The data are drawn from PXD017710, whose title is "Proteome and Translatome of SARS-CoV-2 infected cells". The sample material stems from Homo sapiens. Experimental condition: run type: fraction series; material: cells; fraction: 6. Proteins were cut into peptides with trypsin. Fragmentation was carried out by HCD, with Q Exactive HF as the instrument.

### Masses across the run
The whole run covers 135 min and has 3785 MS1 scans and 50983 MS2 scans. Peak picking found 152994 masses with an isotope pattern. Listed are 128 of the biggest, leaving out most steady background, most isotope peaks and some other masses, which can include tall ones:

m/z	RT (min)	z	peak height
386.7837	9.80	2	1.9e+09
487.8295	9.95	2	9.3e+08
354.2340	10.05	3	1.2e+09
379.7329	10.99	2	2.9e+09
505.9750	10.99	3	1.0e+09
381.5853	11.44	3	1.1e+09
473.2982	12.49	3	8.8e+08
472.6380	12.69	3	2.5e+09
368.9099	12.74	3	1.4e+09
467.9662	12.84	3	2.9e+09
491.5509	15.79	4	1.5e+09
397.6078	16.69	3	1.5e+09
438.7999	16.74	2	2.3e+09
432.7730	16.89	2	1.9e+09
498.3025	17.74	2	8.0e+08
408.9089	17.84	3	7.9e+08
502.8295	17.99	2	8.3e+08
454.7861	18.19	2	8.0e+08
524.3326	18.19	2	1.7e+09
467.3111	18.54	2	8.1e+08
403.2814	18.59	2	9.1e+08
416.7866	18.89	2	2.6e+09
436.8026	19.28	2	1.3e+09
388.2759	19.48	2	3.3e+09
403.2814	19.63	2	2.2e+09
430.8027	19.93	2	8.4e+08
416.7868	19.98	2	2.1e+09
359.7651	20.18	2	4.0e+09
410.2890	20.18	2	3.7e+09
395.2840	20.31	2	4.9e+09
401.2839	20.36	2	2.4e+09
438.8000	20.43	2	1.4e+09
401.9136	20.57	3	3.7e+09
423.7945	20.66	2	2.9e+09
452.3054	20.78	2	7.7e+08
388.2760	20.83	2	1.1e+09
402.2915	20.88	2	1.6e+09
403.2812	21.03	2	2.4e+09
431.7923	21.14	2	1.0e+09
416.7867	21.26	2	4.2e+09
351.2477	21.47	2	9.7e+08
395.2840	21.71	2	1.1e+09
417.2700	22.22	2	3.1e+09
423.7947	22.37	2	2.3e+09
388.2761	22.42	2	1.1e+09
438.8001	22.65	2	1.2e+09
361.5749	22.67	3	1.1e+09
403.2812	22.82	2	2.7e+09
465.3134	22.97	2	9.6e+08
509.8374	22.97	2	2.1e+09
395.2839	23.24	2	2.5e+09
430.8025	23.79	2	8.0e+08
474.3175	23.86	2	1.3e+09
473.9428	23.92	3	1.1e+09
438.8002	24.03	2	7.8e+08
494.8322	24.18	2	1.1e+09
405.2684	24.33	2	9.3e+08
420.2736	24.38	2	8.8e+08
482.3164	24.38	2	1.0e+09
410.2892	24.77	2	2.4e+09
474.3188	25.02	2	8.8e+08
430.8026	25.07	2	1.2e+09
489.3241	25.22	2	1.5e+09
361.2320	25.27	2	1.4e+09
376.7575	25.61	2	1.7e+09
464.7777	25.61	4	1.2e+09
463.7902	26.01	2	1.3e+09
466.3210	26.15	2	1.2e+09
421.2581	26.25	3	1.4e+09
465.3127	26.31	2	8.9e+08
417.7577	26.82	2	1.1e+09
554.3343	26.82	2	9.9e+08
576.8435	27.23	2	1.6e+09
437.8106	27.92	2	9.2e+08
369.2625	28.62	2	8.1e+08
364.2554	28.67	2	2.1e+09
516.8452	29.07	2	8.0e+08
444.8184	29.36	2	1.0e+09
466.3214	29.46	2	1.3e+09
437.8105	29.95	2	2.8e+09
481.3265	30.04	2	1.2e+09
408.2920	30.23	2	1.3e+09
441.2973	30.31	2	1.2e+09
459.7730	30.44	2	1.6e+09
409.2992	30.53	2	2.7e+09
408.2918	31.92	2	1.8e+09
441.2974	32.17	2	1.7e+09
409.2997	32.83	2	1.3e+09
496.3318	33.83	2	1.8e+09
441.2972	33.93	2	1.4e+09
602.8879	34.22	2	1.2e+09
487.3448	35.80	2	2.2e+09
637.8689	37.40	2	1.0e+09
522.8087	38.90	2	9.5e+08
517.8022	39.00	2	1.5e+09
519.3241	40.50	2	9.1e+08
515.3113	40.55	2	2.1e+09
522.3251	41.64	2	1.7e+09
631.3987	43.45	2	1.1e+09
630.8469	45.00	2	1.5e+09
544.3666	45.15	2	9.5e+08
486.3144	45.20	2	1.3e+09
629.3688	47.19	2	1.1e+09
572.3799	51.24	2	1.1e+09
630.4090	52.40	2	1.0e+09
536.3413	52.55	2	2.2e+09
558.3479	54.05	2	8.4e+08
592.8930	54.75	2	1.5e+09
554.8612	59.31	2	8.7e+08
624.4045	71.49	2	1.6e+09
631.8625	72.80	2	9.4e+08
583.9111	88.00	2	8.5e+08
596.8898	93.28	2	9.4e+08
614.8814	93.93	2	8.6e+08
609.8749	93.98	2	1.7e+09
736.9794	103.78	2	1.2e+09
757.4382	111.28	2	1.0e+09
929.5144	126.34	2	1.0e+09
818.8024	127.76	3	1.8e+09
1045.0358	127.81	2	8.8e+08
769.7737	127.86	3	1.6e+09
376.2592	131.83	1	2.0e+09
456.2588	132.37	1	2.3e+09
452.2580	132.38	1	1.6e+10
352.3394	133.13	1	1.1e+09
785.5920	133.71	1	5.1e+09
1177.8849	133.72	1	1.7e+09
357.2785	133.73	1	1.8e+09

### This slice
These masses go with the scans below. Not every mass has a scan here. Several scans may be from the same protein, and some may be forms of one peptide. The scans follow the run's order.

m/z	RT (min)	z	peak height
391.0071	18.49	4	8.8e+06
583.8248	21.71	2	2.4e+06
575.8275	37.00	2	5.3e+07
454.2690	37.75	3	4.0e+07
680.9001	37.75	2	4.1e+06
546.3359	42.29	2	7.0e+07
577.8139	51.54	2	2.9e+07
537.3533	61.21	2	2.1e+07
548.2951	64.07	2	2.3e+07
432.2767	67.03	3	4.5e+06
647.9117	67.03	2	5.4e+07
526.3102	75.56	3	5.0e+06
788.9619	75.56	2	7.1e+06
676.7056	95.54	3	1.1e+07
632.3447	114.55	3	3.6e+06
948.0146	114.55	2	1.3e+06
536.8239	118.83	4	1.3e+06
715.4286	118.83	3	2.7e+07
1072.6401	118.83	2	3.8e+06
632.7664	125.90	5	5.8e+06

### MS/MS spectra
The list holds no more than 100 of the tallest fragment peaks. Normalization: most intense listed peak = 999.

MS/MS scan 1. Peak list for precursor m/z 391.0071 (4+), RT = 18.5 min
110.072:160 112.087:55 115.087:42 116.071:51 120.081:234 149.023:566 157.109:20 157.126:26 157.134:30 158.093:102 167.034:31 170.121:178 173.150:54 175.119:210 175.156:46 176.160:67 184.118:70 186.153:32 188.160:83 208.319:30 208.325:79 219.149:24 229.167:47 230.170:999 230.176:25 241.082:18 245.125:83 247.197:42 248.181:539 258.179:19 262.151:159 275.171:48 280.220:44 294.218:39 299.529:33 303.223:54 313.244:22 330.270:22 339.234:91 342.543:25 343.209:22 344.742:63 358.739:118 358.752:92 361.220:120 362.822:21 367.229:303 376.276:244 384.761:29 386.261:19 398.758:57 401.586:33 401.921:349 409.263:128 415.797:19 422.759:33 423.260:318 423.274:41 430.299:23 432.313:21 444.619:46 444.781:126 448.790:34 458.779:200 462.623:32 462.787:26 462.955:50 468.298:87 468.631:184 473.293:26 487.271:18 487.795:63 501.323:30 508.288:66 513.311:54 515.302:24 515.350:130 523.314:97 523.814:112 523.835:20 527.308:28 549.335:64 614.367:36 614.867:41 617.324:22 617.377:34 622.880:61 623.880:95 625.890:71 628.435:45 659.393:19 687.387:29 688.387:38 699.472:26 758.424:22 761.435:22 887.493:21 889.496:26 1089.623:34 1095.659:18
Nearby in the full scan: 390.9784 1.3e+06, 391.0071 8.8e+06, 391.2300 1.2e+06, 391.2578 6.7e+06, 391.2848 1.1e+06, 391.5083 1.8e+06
Leading candidate: [+229.1629]-K[+229.1629]EEAIRK[+229.1629]
Conf.: confident
Next best: nothing close
Ion assignments: 112.087 -> imm. R-NH3, 230.170 -> tag ion, 258.179 -> y_2-NH3^2+, 294.218 -> b_1^2+, 358.739 -> b_2^2+, 358.752 -> y_4^2+, 376.276 -> y_1, 423.260 -> b_3^2+, 423.274 -> y_5^2+, 458.779 -> b_4^2+, 487.795 -> y_6^2+, 515.350 -> y_2-NH3, 628.435 -> y_3-NH3, 699.472 -> y_4-NH3

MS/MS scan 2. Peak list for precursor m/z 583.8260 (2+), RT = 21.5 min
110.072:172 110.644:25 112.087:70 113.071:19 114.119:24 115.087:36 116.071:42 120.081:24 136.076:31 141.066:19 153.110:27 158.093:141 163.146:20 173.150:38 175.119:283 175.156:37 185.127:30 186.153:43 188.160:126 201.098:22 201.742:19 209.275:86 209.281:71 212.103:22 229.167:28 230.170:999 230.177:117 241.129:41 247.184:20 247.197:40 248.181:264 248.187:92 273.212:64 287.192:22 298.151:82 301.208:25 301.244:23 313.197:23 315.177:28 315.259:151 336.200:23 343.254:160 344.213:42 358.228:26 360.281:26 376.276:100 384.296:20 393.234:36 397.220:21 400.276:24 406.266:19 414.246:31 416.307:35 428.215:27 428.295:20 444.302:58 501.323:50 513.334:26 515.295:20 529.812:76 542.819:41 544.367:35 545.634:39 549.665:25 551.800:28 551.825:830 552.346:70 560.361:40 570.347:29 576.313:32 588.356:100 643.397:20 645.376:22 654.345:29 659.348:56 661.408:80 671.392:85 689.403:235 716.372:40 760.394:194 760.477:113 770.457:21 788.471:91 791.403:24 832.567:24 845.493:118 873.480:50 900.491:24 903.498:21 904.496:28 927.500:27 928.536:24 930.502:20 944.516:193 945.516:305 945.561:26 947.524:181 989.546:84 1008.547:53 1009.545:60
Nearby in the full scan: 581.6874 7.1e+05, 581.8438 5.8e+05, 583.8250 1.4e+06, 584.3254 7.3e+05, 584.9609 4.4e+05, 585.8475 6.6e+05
Leading candidate: [+229.1629]-LTGSTVGM[+15.9949]R
Conf.: confident
Next best: nothing close
Ion assignments: 112.087 -> imm. R-NH3, 158.093 -> y_1-NH3, 175.119 -> y_1, 230.170 -> tag ion, 315.177 -> y_3-CH4SO, 315.259 -> a_1, 343.254 -> b_1, 414.246 -> y_4-CH4SO, 416.307 -> a_2, 444.302 -> b_2, 501.323 -> b_3, 515.295 -> y_5-CH4SO, 551.825 -> precursor-CH4SO^2+, 560.361 -> a_4, 570.347 -> b_4-H2O, 588.356 -> b_4, 659.348 -> y_7-CH4SO, 661.408 -> a_5, 671.392 -> b_5-H2O, 689.403 -> b_5, 760.394 -> y_8-CH4SO, 760.477 -> a_6, 770.457 -> b_6-H2O, 788.471 -> b_6, 845.493 -> b_7, 928.536 -> b_8-CH4SO

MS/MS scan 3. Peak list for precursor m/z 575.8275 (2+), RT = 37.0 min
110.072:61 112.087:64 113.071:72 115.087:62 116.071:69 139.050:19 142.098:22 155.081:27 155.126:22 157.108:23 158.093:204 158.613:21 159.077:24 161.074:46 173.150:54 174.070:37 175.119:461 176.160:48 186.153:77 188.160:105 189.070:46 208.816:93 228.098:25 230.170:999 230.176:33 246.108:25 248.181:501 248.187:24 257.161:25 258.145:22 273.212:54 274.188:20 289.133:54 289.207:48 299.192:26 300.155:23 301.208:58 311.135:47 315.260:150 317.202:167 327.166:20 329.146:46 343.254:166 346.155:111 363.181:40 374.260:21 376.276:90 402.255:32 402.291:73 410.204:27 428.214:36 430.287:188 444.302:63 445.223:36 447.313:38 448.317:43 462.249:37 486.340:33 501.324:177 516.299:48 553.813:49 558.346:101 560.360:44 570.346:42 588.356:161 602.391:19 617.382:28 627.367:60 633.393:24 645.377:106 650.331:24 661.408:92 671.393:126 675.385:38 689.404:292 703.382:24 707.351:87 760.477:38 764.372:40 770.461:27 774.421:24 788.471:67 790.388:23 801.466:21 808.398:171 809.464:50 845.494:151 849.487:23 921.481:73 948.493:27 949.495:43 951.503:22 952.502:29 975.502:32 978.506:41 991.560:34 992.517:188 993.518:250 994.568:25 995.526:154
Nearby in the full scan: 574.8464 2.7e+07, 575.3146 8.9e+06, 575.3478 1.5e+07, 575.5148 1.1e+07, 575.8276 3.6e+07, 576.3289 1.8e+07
Relative to scan 2, this peptide measures about 16.00 Da lighter. Shared peaks include scan 2's b_1, b_2, b_3, b_4, b_5, b_6, b_7 and y_1.
Leading candidate: [+229.1629]-LTGSTVGMR
Conf.: confident
Next best: nothing close
Ion assignments: 112.087 -> imm. R-NH3, 157.108 -> y_1-H2O, 158.093 -> y_1-NH3, 175.119 -> y_1, 228.098 -> int TGS-H2O, 230.170 -> tag ion, 246.108 -> int TGS, 258.145 -> int TVG, 289.133 -> y_2-NH3, 315.260 -> a_1, 343.254 -> b_1, 346.155 -> y_3-NH3, 363.181 -> y_3, 444.302 -> b_2, 445.223 -> y_4-NH3, 462.249 -> y_4, 501.324 -> b_3, 560.360 -> a_4, 570.346 -> b_4-H2O, 588.356 -> b_4, 650.331 -> y_6, 661.408 -> a_5, 671.393 -> b_5-H2O, 689.404 -> b_5, 707.351 -> y_7, 760.477 -> a_6, 770.461 -> b_6-H2O, 788.471 -> b_6, 790.388 -> y_8-H2O, 808.398 -> y_8, 845.494 -> b_7

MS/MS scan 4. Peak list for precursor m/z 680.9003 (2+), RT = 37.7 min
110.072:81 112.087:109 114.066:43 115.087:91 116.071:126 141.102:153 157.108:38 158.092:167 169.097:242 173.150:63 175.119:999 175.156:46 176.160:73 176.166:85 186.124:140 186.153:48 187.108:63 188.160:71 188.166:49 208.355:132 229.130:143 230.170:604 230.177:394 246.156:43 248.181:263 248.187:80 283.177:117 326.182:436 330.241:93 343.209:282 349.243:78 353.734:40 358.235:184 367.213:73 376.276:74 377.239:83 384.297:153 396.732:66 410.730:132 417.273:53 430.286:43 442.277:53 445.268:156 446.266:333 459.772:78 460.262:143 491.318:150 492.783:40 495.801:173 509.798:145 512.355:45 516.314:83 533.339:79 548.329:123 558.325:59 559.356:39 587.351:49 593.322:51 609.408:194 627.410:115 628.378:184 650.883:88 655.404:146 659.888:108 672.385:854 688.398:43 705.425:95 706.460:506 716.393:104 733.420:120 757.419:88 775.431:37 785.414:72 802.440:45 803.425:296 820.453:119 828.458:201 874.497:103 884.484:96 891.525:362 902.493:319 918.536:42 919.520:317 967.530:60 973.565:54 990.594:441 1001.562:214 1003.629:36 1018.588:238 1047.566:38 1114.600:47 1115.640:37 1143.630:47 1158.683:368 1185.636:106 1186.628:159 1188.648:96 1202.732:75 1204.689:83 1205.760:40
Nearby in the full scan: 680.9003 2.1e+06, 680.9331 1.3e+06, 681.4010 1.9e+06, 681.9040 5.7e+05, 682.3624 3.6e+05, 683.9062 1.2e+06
Leading candidate: [+229.1629]-FRAESVVPAR
Conf.: confident
Next best: nothing close
Ion assignments: 112.087 -> imm. R-NH3, 141.102 -> int PA-CO, 157.108 -> y_1-H2O, 158.092 -> y_1-NH3, 169.097 -> int PA, 175.119 -> y_1, 187.108 -> int SV, 229.130 -> y_2-NH3, 230.170 -> tag ion, 246.156 -> y_2, 326.182 -> y_3-NH3, 343.209 -> y_3, 349.243 -> a_1, 377.239 -> b_1, 410.730 -> b_5^2+, 442.277 -> y_4, 460.262 -> b_6^2+, 492.783 -> y_9^2+, 509.798 -> b_7^2+, 516.314 -> b_2-NH3, 533.339 -> b_2, 558.325 -> b_8^2+, 587.351 -> b_3-NH3, 628.378 -> y_6, 672.385 -> precursor-NH3^2+, 705.425 -> a_4, 716.393 -> b_4-NH3, 733.420 -> b_4, 757.419 -> y_7, 802.440 -> b_5-H2O, 803.425 -> b_5-NH3, 820.453 -> b_5, 828.458 -> y_8, 891.525 -> a_6, 902.493 -> b_6-NH3, 919.520 -> b_6, 967.530 -> y_9-NH3, 990.594 -> a_7, 1001.562 -> b_7-NH3, 1018.588 -> b_7, 1115.640 -> b_8

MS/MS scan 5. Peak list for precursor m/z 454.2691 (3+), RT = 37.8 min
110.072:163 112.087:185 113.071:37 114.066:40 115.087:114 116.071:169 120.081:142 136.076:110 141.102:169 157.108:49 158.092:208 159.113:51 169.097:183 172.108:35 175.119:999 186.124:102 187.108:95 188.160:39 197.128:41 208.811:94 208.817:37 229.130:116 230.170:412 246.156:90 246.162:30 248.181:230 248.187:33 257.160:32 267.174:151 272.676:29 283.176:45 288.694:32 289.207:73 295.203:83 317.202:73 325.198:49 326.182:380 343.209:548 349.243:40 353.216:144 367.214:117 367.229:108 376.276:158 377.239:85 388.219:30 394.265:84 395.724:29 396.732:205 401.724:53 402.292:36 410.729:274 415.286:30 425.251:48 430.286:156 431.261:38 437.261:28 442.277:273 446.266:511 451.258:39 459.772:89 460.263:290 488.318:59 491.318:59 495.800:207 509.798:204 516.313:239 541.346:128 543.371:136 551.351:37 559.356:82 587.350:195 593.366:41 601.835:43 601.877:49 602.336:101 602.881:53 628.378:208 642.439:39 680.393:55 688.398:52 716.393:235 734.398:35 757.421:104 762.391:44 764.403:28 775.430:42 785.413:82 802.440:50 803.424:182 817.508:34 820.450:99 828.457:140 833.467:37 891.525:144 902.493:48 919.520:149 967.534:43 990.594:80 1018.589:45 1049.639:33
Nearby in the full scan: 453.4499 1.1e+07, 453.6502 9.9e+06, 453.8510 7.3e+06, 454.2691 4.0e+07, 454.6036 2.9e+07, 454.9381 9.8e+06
Same neutral mass as scan 4, at another charge and at about the same time. The peaks in common include scan 4's b_7^2+, y_1, y_2, y_3, y_4, y_6, y_7 and y_8.
Leading candidate: [+229.1629]-FRAESVVPAR
Conf.: confident
Next best: nothing close
Ion assignments: 112.087 -> imm. R-NH3, 120.081 -> imm. F, 141.102 -> int PA-CO, 157.108 -> y_1-H2O, 158.092 -> y_1-NH3, 159.113 -> int SV-CO, 169.097 -> int PA, 172.108 -> y_3^2+, 175.119 -> y_1, 187.108 -> int SV, 197.128 -> int VP, 229.130 -> y_2-NH3, 230.170 -> tag ion, 246.156 -> y_2, 267.174 -> b_2^2+, 325.198 -> y_3-H2O, 326.182 -> y_3-NH3, 343.209 -> y_3, 349.243 -> a_1, 367.214 -> b_4^2+, 377.239 -> b_1, 401.724 -> b_5-H2O^2+, 410.729 -> b_5^2+, 425.251 -> y_4-NH3, 442.277 -> y_4, 451.258 -> b_6-H2O^2+, 460.263 -> b_6^2+, 509.798 -> b_7^2+, 516.313 -> b_2-NH3, 541.346 -> y_5, 587.350 -> b_3-NH3, 628.378 -> y_6, 716.393 -> b_4-NH3, 757.421 -> y_7, 802.440 -> b_5-H2O, 803.424 -> b_5-NH3, 820.450 -> b_5, 828.457 -> y_8, 891.525 -> a_6, 902.493 -> b_6-NH3, 919.520 -> b_6, 967.534 -> y_9-NH3, 990.594 -> a_7, 1018.589 -> b_7

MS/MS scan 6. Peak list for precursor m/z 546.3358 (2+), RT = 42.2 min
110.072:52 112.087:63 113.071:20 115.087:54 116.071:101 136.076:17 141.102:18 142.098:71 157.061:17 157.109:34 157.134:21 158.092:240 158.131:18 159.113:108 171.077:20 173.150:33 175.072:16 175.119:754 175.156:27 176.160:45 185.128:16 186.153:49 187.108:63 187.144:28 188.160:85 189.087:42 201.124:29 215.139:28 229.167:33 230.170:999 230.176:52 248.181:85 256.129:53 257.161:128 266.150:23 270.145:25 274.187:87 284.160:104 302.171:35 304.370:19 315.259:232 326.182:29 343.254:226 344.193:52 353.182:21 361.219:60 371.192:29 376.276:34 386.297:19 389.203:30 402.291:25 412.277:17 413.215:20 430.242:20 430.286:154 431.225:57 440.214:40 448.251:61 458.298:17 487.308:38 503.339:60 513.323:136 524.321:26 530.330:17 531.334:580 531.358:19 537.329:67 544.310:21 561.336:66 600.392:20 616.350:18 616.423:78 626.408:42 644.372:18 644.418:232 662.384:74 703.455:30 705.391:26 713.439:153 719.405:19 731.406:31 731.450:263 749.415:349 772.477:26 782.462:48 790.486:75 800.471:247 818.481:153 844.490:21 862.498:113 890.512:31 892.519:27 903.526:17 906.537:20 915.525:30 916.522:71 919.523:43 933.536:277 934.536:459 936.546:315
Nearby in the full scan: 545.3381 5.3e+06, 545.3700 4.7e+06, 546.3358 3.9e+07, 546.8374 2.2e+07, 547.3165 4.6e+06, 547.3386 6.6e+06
Leading candidate: [+229.1629]-ISTISSVR
Conf.: confident
Next best: nothing close
Ion assignments: 112.087 -> imm. R-NH3, 157.061 -> int SS-H2O, 157.109 -> y_1-H2O, 158.092 -> y_1-NH3, 159.113 -> int SV-CO, 171.077 -> int ST-H2O, 175.072 -> int SS, 175.119 -> y_1, 187.108 -> int SV, 187.144 -> int TI-CO, 189.087 -> int ST, 201.124 -> int IS, 215.139 -> int TI, 230.170 -> tag ion, 257.161 -> y_2-NH3, 274.187 -> y_2, 284.160 -> int STI-H2O, 302.171 -> int STI, 315.259 -> a_1, 343.254 -> b_1, 344.193 -> y_3-NH3, 361.219 -> y_3, 389.203 -> int STIS, 402.291 -> a_2, 412.277 -> b_2-H2O, 430.242 -> y_4-H2O, 430.286 -> b_2, 431.225 -> y_4-NH3, 448.251 -> y_4, 503.339 -> a_3, 513.323 -> b_3-H2O, 531.334 -> b_3, 537.329 -> precursor-H2O^2+, 544.310 -> y_5-NH3, 561.336 -> y_5, 616.423 -> a_4, 626.408 -> b_4-H2O, 644.372 -> y_6-H2O, 644.418 -> b_4, 662.384 -> y_6, 703.455 -> a_5, 713.439 -> b_5-H2O, 731.406 -> y_7-H2O, 731.450 -> b_5, 749.415 -> y_7, 790.486 -> a_6, 800.471 -> b_6-H2O, 818.481 -> b_6

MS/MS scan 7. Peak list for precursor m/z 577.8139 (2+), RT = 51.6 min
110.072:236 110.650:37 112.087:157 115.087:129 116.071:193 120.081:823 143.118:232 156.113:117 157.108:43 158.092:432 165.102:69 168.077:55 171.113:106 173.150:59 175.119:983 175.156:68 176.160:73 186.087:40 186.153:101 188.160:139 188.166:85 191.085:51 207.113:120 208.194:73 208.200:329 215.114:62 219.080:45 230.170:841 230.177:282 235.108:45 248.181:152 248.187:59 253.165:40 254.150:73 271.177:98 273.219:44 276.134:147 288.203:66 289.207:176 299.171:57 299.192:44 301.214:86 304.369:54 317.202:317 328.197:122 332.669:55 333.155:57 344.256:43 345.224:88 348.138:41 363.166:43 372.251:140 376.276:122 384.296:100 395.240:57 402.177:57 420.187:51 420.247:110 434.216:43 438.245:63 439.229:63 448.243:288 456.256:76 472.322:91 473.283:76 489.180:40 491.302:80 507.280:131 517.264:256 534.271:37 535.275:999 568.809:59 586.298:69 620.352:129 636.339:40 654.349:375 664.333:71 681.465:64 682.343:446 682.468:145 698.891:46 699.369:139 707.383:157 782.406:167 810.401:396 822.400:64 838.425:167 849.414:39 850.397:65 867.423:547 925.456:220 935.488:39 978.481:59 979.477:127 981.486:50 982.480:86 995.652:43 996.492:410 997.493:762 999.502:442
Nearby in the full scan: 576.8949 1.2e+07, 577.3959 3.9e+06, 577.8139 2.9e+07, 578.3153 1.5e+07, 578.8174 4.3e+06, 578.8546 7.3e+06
Leading candidate: [+229.1629]-SMSFQGIR
Conf.: confident
Next best: nothing close
Ion assignments: 112.087 -> imm. R-NH3, 120.081 -> imm. F, 143.118 -> int GI-CO, 157.108 -> y_1-H2O, 158.092 -> y_1-NH3, 171.113 -> int GI, 175.119 -> y_1, 186.087 -> int QG, 191.085 -> int MS-CO, 207.113 -> int SF-CO, 219.080 -> int MS, 230.170 -> tag ion, 235.108 -> int SF, 271.177 -> y_2-NH3, 276.134 -> int FQ, 288.203 -> y_2, 289.207 -> a_1, 299.171 -> int QGI, 317.202 -> b_1, 328.197 -> y_3-NH3, 333.155 -> int FQG, 345.224 -> y_3, 363.166 -> int SFQ, 420.187 -> int SFQG, 420.247 -> a_2, 448.243 -> b_2, 456.256 -> y_4-NH3, 473.283 -> y_4, 507.280 -> a_3, 517.264 -> b_3-H2O, 535.275 -> b_3, 568.809 -> precursor-H2O^2+, 620.352 -> y_5, 654.349 -> a_4, 664.333 -> b_4-H2O, 682.343 -> b_4, 707.383 -> y_6, 782.406 -> a_5, 810.401 -> b_5, 838.425 -> y_7, 849.414 -> b_6-H2O, 850.397 -> b_6-NH3, 867.423 -> b_6

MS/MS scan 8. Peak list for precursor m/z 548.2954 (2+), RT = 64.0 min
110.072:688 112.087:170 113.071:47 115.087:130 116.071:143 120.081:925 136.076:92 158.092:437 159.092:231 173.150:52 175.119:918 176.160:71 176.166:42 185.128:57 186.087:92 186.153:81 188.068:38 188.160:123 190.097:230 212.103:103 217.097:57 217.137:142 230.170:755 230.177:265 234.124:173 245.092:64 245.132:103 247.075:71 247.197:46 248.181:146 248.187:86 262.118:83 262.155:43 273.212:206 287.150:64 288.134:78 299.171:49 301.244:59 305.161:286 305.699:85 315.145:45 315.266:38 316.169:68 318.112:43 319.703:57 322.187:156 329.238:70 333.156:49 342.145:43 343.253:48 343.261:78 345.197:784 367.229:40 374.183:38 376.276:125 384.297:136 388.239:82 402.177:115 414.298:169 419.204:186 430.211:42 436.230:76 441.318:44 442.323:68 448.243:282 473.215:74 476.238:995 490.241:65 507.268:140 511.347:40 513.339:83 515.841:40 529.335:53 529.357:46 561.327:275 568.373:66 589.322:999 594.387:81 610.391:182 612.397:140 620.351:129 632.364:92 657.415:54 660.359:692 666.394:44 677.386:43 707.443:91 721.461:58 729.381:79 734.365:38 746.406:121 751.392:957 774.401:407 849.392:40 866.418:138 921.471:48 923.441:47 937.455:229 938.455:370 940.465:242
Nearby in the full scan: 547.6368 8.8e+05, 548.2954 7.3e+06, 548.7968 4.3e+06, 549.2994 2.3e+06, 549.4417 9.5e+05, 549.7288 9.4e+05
Leading candidate: [+229.1629]-DMLANFR
Conf.: confident
Next best: nothing close
Ion assignments: 112.087 -> imm. R-NH3, 120.081 -> imm. F, 158.092 -> y_1-NH3, 175.119 -> y_1, 185.128 -> int LA, 186.087 -> int AN, 217.137 -> int ML-CO, 230.170 -> tag ion, 234.124 -> int NF-CO, 245.132 -> int ML, 262.118 -> int NF, 299.171 -> int LAN, 305.161 -> y_2-NH3, 316.169 -> int MLA, 322.187 -> y_2, 333.156 -> int ANF, 345.197 -> b_1, 419.204 -> y_3-NH3, 430.211 -> int MLAN, 436.230 -> y_3, 448.243 -> a_2, 476.238 -> b_2, 490.241 -> y_4-NH3, 507.268 -> y_4, 561.327 -> a_3, 589.322 -> b_3, 620.351 -> y_5, 632.364 -> a_4, 660.359 -> b_4, 734.365 -> y_6-NH3, 746.406 -> a_5, 751.392 -> y_6, 774.401 -> b_5, 921.471 -> b_6

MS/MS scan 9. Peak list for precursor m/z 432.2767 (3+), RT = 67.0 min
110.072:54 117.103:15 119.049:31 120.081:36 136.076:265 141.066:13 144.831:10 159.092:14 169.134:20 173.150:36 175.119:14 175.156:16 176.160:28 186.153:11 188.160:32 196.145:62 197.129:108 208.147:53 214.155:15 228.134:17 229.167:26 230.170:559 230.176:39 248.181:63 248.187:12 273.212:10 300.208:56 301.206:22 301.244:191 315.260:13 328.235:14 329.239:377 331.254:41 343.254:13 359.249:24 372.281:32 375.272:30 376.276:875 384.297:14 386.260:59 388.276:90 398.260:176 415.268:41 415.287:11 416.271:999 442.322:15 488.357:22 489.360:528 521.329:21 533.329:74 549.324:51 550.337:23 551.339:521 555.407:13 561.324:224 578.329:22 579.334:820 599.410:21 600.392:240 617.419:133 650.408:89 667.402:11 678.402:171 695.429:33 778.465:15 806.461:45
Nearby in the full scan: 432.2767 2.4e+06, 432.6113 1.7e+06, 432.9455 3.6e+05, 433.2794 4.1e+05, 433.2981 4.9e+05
Leading candidate: [+229.1629]-VSYVQLK[+229.1629]
Conf.: confident
Next best: nothing close
Ion assignments: 136.076 -> imm. Y, 228.134 -> int VQ, 230.170 -> tag ion, 301.244 -> a_1, 329.239 -> b_1, 359.249 -> y_1-NH3, 376.276 -> y_1, 388.276 -> a_2, 398.260 -> b_2-H2O, 416.271 -> b_2, 489.360 -> y_2, 551.339 -> a_3, 561.324 -> b_3-H2O, 579.334 -> b_3, 599.410 -> y_3-H2O, 600.392 -> y_3-NH3, 617.419 -> y_3, 650.408 -> a_4, 678.402 -> b_4, 778.465 -> a_5, 806.461 -> b_5

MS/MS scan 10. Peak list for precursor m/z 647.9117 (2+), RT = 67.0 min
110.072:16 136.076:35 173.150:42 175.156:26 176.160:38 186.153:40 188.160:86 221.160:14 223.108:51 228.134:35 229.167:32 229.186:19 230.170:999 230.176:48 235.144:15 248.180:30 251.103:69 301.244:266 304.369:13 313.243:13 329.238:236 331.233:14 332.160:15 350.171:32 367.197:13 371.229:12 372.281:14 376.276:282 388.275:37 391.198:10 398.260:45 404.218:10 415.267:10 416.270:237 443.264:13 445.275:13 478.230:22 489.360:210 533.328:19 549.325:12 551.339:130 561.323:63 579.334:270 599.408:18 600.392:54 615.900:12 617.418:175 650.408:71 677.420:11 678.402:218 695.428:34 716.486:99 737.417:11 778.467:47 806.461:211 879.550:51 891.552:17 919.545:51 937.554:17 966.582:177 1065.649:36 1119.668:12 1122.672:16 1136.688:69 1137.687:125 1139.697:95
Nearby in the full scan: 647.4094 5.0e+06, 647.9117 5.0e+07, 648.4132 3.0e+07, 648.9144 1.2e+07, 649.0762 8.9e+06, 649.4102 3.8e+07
Same neutral mass as scan 9, in a different charge state and at about the same time. The peaks in common include that scan's b_1, b_2, b_3, b_4, b_5, y_1, y_2 and y_3.
Leading candidate: [+229.1629]-VSYVQLK[+229.1629]
Conf.: confident
Next best: nothing close
Ion assignments: 136.076 -> imm. Y, 223.108 -> int SY-CO, 228.134 -> int VQ, 230.170 -> tag ion, 251.103 -> int SY, 301.244 -> a_1, 329.238 -> b_1, 332.160 -> int SYV-H2O, 350.171 -> int SYV, 376.276 -> y_1, 388.275 -> a_2, 391.198 -> int YVQ, 398.260 -> b_2-H2O, 416.270 -> b_2, 478.230 -> int SYVQ, 489.360 -> y_2, 551.339 -> a_3, 561.323 -> b_3-H2O, 579.334 -> b_3, 599.408 -> y_3-H2O, 600.392 -> y_3-NH3, 617.418 -> y_3, 650.408 -> a_4, 678.402 -> b_4, 716.486 -> y_4, 778.467 -> a_5, 806.461 -> b_5, 879.550 -> y_5, 891.552 -> a_6, 919.545 -> b_6, 966.582 -> y_6

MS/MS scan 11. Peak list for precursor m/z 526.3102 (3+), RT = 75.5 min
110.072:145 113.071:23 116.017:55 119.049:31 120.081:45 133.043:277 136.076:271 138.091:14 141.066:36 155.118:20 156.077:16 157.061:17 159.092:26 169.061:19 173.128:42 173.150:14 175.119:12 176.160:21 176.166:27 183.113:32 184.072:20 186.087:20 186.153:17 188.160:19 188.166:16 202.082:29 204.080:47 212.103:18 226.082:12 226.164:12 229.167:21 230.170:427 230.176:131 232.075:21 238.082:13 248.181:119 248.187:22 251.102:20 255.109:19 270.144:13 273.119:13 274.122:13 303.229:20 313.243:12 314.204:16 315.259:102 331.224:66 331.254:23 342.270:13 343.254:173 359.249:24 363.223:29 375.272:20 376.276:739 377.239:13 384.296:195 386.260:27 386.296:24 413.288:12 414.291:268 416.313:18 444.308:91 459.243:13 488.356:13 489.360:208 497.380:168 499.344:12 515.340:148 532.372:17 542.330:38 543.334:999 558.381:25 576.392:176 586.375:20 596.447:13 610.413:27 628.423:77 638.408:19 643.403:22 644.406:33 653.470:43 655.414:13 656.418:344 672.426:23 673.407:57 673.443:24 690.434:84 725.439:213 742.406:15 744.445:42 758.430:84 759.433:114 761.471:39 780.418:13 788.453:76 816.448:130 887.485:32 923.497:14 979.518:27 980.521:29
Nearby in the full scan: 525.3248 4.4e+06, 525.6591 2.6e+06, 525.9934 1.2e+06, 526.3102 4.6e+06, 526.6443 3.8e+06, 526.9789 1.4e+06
Leading candidate: [+229.1629]-IAELC[+57.0215]ANSIK[+229.1629]
Conf.: confident
Next best: nothing close
Ion assignments: 133.043 -> imm. C(cam), 184.072 -> int NS-H2O, 186.087 -> int AN, 202.082 -> int NS, 204.080 -> int C[+57.0215]A-CO, 230.170 -> tag ion, 232.075 -> int C[+57.0215]A, 255.109 -> int ANS-H2O, 273.119 -> int ANS, 274.122 -> int LC[+57.0215], 315.259 -> a_1, 343.254 -> b_1, 359.249 -> y_1-NH3, 376.276 -> y_1, 386.296 -> a_2, 414.291 -> b_2, 489.360 -> y_2, 515.340 -> a_3, 543.334 -> b_3, 558.381 -> y_3-H2O, 576.392 -> y_3, 628.423 -> a_4, 638.408 -> b_4-H2O, 656.418 -> b_4, 672.426 -> y_4-H2O, 673.407 -> y_4-NH3, 690.434 -> y_4, 744.445 -> y_5-NH3, 761.471 -> y_5, 788.453 -> a_5, 816.448 -> b_5, 887.485 -> b_6

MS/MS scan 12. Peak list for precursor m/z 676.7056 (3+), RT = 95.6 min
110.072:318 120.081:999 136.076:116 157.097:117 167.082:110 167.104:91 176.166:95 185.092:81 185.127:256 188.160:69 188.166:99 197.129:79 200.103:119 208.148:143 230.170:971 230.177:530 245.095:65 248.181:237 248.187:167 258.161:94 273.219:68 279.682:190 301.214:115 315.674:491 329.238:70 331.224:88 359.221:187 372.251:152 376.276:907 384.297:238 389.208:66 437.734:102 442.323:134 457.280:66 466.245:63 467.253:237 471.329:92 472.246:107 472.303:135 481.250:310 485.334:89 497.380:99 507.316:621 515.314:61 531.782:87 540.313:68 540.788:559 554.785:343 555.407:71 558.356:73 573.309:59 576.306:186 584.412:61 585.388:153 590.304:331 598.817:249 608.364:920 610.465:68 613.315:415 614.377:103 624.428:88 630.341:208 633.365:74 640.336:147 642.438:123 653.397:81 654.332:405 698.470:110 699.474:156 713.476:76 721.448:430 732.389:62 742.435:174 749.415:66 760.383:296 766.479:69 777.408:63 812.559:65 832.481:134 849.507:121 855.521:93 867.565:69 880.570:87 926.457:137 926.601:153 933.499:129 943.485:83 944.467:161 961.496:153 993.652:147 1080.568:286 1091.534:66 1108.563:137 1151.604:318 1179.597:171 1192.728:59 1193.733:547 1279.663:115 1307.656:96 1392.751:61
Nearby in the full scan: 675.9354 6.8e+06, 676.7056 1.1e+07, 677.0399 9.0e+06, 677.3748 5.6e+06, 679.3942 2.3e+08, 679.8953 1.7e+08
Leading candidate: [+229.1629]-ERDFPSFAQLTMK[+229.1629]
Conf.: confident
Next best: nothing close
Ion assignments: 120.081 -> imm. F, 157.097 -> int PS-CO, 167.082 -> int PS-H2O, 185.092 -> int PS, 200.103 -> int AQ, 230.170 -> tag ion, 258.161 -> b_2^2+, 315.674 -> b_3^2+, 376.276 -> y_1, 389.208 -> b_4^2+, 437.734 -> b_5^2+, 472.246 -> b_6-H2O^2+, 481.250 -> b_6^2+, 507.316 -> y_2, 515.314 -> b_2, 554.785 -> b_7^2+, 590.304 -> b_8^2+, 608.364 -> y_3, 613.315 -> b_3-NH3, 630.341 -> b_3, 654.332 -> b_9^2+, 721.448 -> y_4, 749.415 -> a_4, 760.383 -> b_4-NH3, 777.408 -> b_4, 832.481 -> y_5-NH3, 849.507 -> y_5, 933.499 -> a_6, 943.485 -> b_6-H2O, 944.467 -> b_6-NH3, 961.496 -> b_6, 1080.568 -> a_7, 1091.534 -> b_7-NH3, 1108.563 -> b_7, 1151.604 -> a_8, 1179.597 -> b_8, 1279.663 -> a_9, 1307.656 -> b_9

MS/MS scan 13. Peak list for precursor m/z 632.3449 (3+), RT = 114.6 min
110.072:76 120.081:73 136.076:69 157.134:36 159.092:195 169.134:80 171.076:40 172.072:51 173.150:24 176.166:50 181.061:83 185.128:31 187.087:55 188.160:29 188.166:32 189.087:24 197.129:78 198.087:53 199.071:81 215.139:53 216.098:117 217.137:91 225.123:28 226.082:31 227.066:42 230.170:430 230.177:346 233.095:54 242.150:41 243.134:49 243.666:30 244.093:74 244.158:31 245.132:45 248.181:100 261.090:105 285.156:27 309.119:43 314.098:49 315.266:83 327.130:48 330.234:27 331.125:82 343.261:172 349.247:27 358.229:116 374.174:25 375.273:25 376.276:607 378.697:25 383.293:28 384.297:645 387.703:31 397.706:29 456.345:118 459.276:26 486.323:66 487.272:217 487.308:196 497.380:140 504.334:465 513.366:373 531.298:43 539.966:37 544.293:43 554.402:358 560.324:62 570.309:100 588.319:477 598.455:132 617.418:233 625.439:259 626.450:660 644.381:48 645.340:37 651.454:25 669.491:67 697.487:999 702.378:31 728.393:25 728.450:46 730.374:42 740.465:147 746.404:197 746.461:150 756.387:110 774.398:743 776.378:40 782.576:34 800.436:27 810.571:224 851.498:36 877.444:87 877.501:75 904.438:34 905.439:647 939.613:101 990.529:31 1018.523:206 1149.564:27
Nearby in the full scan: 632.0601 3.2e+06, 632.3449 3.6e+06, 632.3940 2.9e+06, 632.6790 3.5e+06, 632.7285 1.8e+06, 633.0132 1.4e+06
Leading candidate: [+229.1629]-QETWMLMELQK[+229.1629]
Conf.: confident
Next best: nothing close
Ion assignments: 159.092 -> imm. W, 230.170 -> tag ion, 244.158 -> y_2-NH3^2+, 330.234 -> a_1, 358.229 -> b_1, 374.174 -> int LME, 376.276 -> y_1, 459.276 -> a_2, 486.323 -> y_2-H2O, 487.272 -> b_2, 487.308 -> y_2-NH3, 504.334 -> y_2, 560.324 -> a_3, 570.309 -> b_3-H2O, 588.319 -> b_3, 617.418 -> y_3, 728.450 -> y_4-H2O, 746.404 -> a_4, 746.461 -> y_4, 756.387 -> b_4-H2O, 774.398 -> b_4, 877.444 -> a_5, 877.501 -> y_5, 905.439 -> b_5, 990.529 -> a_6, 1018.523 -> b_6, 1149.564 -> b_7

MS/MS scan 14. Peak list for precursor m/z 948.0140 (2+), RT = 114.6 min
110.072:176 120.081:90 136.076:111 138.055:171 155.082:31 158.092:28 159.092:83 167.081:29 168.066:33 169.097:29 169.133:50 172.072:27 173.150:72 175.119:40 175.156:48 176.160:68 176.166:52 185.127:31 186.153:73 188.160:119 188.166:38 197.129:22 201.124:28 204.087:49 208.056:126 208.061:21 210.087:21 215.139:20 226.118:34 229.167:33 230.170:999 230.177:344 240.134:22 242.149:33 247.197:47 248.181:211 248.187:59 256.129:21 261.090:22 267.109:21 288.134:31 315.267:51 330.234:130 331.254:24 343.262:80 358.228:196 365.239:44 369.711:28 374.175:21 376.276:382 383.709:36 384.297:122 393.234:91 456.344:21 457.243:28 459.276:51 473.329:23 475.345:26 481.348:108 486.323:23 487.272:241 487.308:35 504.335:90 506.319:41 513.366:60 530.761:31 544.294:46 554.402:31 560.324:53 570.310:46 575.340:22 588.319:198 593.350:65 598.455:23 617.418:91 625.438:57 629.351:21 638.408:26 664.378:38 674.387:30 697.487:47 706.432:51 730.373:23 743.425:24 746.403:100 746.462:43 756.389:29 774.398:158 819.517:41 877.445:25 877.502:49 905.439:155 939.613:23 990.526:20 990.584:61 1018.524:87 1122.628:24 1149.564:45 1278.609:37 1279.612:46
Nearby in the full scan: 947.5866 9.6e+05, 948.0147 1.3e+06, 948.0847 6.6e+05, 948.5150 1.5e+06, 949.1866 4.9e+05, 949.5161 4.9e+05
Same neutral mass as scan 13, at another charge and at about the same time. The peaks in common include scan 13's b_5, b_6, b_7, y_1, y_2, y_3, y_4 and y_5.
Leading candidate: [+229.1629]-QETWMLMELQK[+229.1629]
Conf.: confident
Next best: nothing close
Ion assignments: 159.092 -> imm. W, 230.170 -> tag ion, 330.234 -> a_1, 358.228 -> b_1, 374.175 -> int LME, 376.276 -> y_1, 459.276 -> a_2, 486.323 -> y_2-H2O, 487.272 -> b_2, 487.308 -> y_2-NH3, 504.335 -> y_2, 560.324 -> a_3, 570.310 -> b_3-H2O, 588.319 -> b_3, 617.418 -> y_3, 746.403 -> a_4, 746.462 -> y_4, 756.389 -> b_4-H2O, 774.398 -> b_4, 877.445 -> a_5, 877.502 -> y_5, 905.439 -> b_5, 990.526 -> a_6, 990.584 -> y_6, 1018.524 -> b_6, 1149.564 -> b_7, 1278.609 -> b_8, 1279.612 -> b_8 isotope

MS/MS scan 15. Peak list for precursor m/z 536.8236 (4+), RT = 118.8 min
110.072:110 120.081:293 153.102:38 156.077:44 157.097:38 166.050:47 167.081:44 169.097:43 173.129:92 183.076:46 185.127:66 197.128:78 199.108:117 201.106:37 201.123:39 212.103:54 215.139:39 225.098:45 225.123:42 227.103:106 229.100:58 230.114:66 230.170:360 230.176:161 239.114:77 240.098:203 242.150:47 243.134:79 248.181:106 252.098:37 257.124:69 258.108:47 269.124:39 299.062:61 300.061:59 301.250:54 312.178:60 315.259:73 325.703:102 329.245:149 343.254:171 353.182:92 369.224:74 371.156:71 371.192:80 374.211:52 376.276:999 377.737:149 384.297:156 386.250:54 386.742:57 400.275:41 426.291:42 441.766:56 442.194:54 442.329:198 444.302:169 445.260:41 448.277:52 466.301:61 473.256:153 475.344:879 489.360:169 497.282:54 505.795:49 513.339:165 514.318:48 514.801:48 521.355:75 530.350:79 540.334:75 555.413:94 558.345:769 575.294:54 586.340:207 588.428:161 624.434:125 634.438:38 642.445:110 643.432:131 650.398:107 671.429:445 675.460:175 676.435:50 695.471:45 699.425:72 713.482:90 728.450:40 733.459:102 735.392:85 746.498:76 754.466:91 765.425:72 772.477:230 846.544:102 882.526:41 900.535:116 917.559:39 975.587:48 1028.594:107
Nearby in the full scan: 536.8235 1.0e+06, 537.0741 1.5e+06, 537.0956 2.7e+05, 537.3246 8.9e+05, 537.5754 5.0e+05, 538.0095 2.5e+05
Leading candidate: [+229.1629]-ITNLTQQLEQASIVK[+229.1629]
Conf.: confident
Next best: nothing close
Ion assignments: 173.129 -> int SI-CO, 197.128 -> int LT-H2O, 201.123 -> int SI, 212.103 -> int TQ-H2O, 215.139 -> int LT, 225.123 -> int LE-H2O, 230.114 -> int TQ, 230.170 -> tag ion, 240.098 -> int EQ-H2O, 242.150 -> int QL, 243.134 -> int LE, 257.124 -> int QQ, 258.108 -> int EQ, 315.259 -> a_1, 343.254 -> b_1, 353.182 -> int QLE-H2O, 371.192 -> int QLE, 376.276 -> y_1, 426.291 -> b_2-H2O, 444.302 -> b_2, 475.344 -> y_2, 530.350 -> a_3, 540.334 -> b_3-H2O, 558.345 -> b_3, 588.428 -> y_3, 643.432 -> a_4, 671.429 -> b_4, 675.460 -> y_4, 746.498 -> y_5, 754.466 -> b_5-H2O, 772.477 -> b_5, 882.526 -> b_6-H2O, 900.535 -> b_6, 1028.594 -> b_7

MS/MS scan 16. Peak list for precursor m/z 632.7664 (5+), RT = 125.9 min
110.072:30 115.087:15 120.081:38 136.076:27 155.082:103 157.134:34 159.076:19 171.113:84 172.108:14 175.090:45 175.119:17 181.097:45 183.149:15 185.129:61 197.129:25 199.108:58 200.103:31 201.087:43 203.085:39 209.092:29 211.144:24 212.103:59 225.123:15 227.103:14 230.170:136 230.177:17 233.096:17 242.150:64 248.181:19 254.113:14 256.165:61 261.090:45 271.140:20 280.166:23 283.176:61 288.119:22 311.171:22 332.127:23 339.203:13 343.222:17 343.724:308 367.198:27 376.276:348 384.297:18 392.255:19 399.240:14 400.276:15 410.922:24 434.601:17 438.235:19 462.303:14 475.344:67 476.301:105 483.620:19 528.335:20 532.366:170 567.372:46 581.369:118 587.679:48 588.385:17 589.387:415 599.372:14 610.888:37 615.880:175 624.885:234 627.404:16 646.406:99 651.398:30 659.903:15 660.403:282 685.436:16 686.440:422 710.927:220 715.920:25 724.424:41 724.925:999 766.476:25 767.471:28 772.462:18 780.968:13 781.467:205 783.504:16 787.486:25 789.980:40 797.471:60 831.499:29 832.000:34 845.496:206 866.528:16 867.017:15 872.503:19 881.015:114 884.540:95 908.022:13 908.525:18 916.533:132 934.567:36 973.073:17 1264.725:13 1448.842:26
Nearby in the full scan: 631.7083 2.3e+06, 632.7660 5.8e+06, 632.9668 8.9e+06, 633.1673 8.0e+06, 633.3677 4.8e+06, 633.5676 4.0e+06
Leading candidate: [+229.1629]-GLQVRPAPLSAELQAALAMEPTPGGVK[+229.1629]
Conf.: confident
Next best: nothing close
Ion assignments: 155.082 -> int PG, 157.134 -> int AL-CO, 159.076 -> int SA, 171.113 -> int PT-CO, 172.108 -> int QA-CO, 175.090 -> int AM-CO, 181.097 -> int PT-H2O, 183.149 -> int PL-CO, 185.129 -> int AL, 199.108 -> int PT, 200.103 -> int QA, 201.087 -> int AE, 203.085 -> int AM, 209.092 -> int EP-H2O, 211.144 -> int PL, 212.103 -> int PGG, 227.103 -> int EP, 230.170 -> tag ion, 233.096 -> int ME-CO, 242.150 -> int LQ, 256.165 -> int AAL, 261.090 -> int ME, 271.140 -> int QAA, 288.119 -> int SAE, 311.171 -> int PGGV, 332.127 -> int AME, 343.724 -> y_5^2+, 376.276 -> y_1, 392.255 -> b_5^2+, 400.276 -> b_2, 475.344 -> y_2, 476.301 -> b_7^2+, 528.335 -> b_3, 532.366 -> y_3, 581.369 -> b_9^2+, 589.387 -> y_4, 615.880 -> b_10-H2O^2+, 624.885 -> b_10^2+, 627.404 -> b_4, 651.398 -> b_11-H2O^2+, 660.403 -> b_11^2+, 686.440 -> y_5, 715.920 -> b_12-H2O^2+, 724.925 -> b_12^2+, 766.476 -> b_5-NH3, 772.462 -> b_13-H2O^2+, 781.467 -> b_13^2+, 783.504 -> b_5, 787.486 -> y_6, 845.496 -> b_14^2+, 866.528 -> y_7-H2O, 872.503 -> b_15-NH3^2+, 881.015 -> b_15^2+, 884.540 -> y_7, 908.022 -> b_16-NH3^2+, 908.525 -> b_16-NH3^2+ isotope, 916.533 -> b_16^2+, 934.567 -> b_7-NH3, 973.073 -> b_17^2+, 1448.842 -> b_12

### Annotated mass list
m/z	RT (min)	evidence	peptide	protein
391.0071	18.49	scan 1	[+229.1629]-K[+229.1629]EEAIRK[+229.1629]	DSP
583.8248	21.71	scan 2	[+229.1629]-LTGSTVGM[+15.9949]R	MVD
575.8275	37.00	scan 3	[+229.1629]-LTGSTVGMR	MVD
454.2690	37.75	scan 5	[+229.1629]-FRAESVVPAR	MVD
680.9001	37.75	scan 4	[+229.1629]-FRAESVVPAR	MVD
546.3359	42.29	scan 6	[+229.1629]-ISTISSVR	DSP
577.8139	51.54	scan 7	[+229.1629]-SMSFQGIR	DSP
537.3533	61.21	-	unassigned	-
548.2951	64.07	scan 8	[+229.1629]-DMLANFR	DSP
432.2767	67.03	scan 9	[+229.1629]-VSYVQLK[+229.1629]	DSP
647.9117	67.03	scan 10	[+229.1629]-VSYVQLK[+229.1629]	DSP
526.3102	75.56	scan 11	[+229.1629]-IAELC[+57.0215]ANSIK[+229.1629]	DSP
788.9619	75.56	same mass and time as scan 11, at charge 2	[+229.1629]-IAELC[+57.0215]ANSIK[+229.1629]	DSP
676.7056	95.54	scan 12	[+229.1629]-ERDFPSFAQLTMK[+229.1629]	MVD
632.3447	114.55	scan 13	[+229.1629]-QETWMLMELQK[+229.1629]	DSP
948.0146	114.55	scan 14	[+229.1629]-QETWMLMELQK[+229.1629]	DSP
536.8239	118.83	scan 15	[+229.1629]-ITNLTQQLEQASIVK[+229.1629]	DSP
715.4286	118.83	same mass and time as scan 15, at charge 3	[+229.1629]-ITNLTQQLEQASIVK[+229.1629]	DSP
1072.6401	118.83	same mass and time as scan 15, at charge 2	[+229.1629]-ITNLTQQLEQASIVK[+229.1629]	DSP
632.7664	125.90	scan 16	[+229.1629]-GLQVRPAPLSAELQAALAMEPTPGGVK[+229.1629]	MVD

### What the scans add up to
- Scans 1, 6, 7, 8, 9, 10, 11, 13, 14 and 15: 8 peptides of Desmoplakin (DSP, P15924). These scans cover residues 664-674, 728-734, 950-959, 1612-1626, 1874-1880, 2181-2187, 2207-2214 and 2593-2600 of its 2871 residues.
- Scans 2, 3, 4, 5, 12 and 16: 4 peptides of Diphosphomevalonate decarboxylase (MVD, P53602). These scans cover residues 208-216, 227-236, 246-258 and 342-368 of its 400 residues.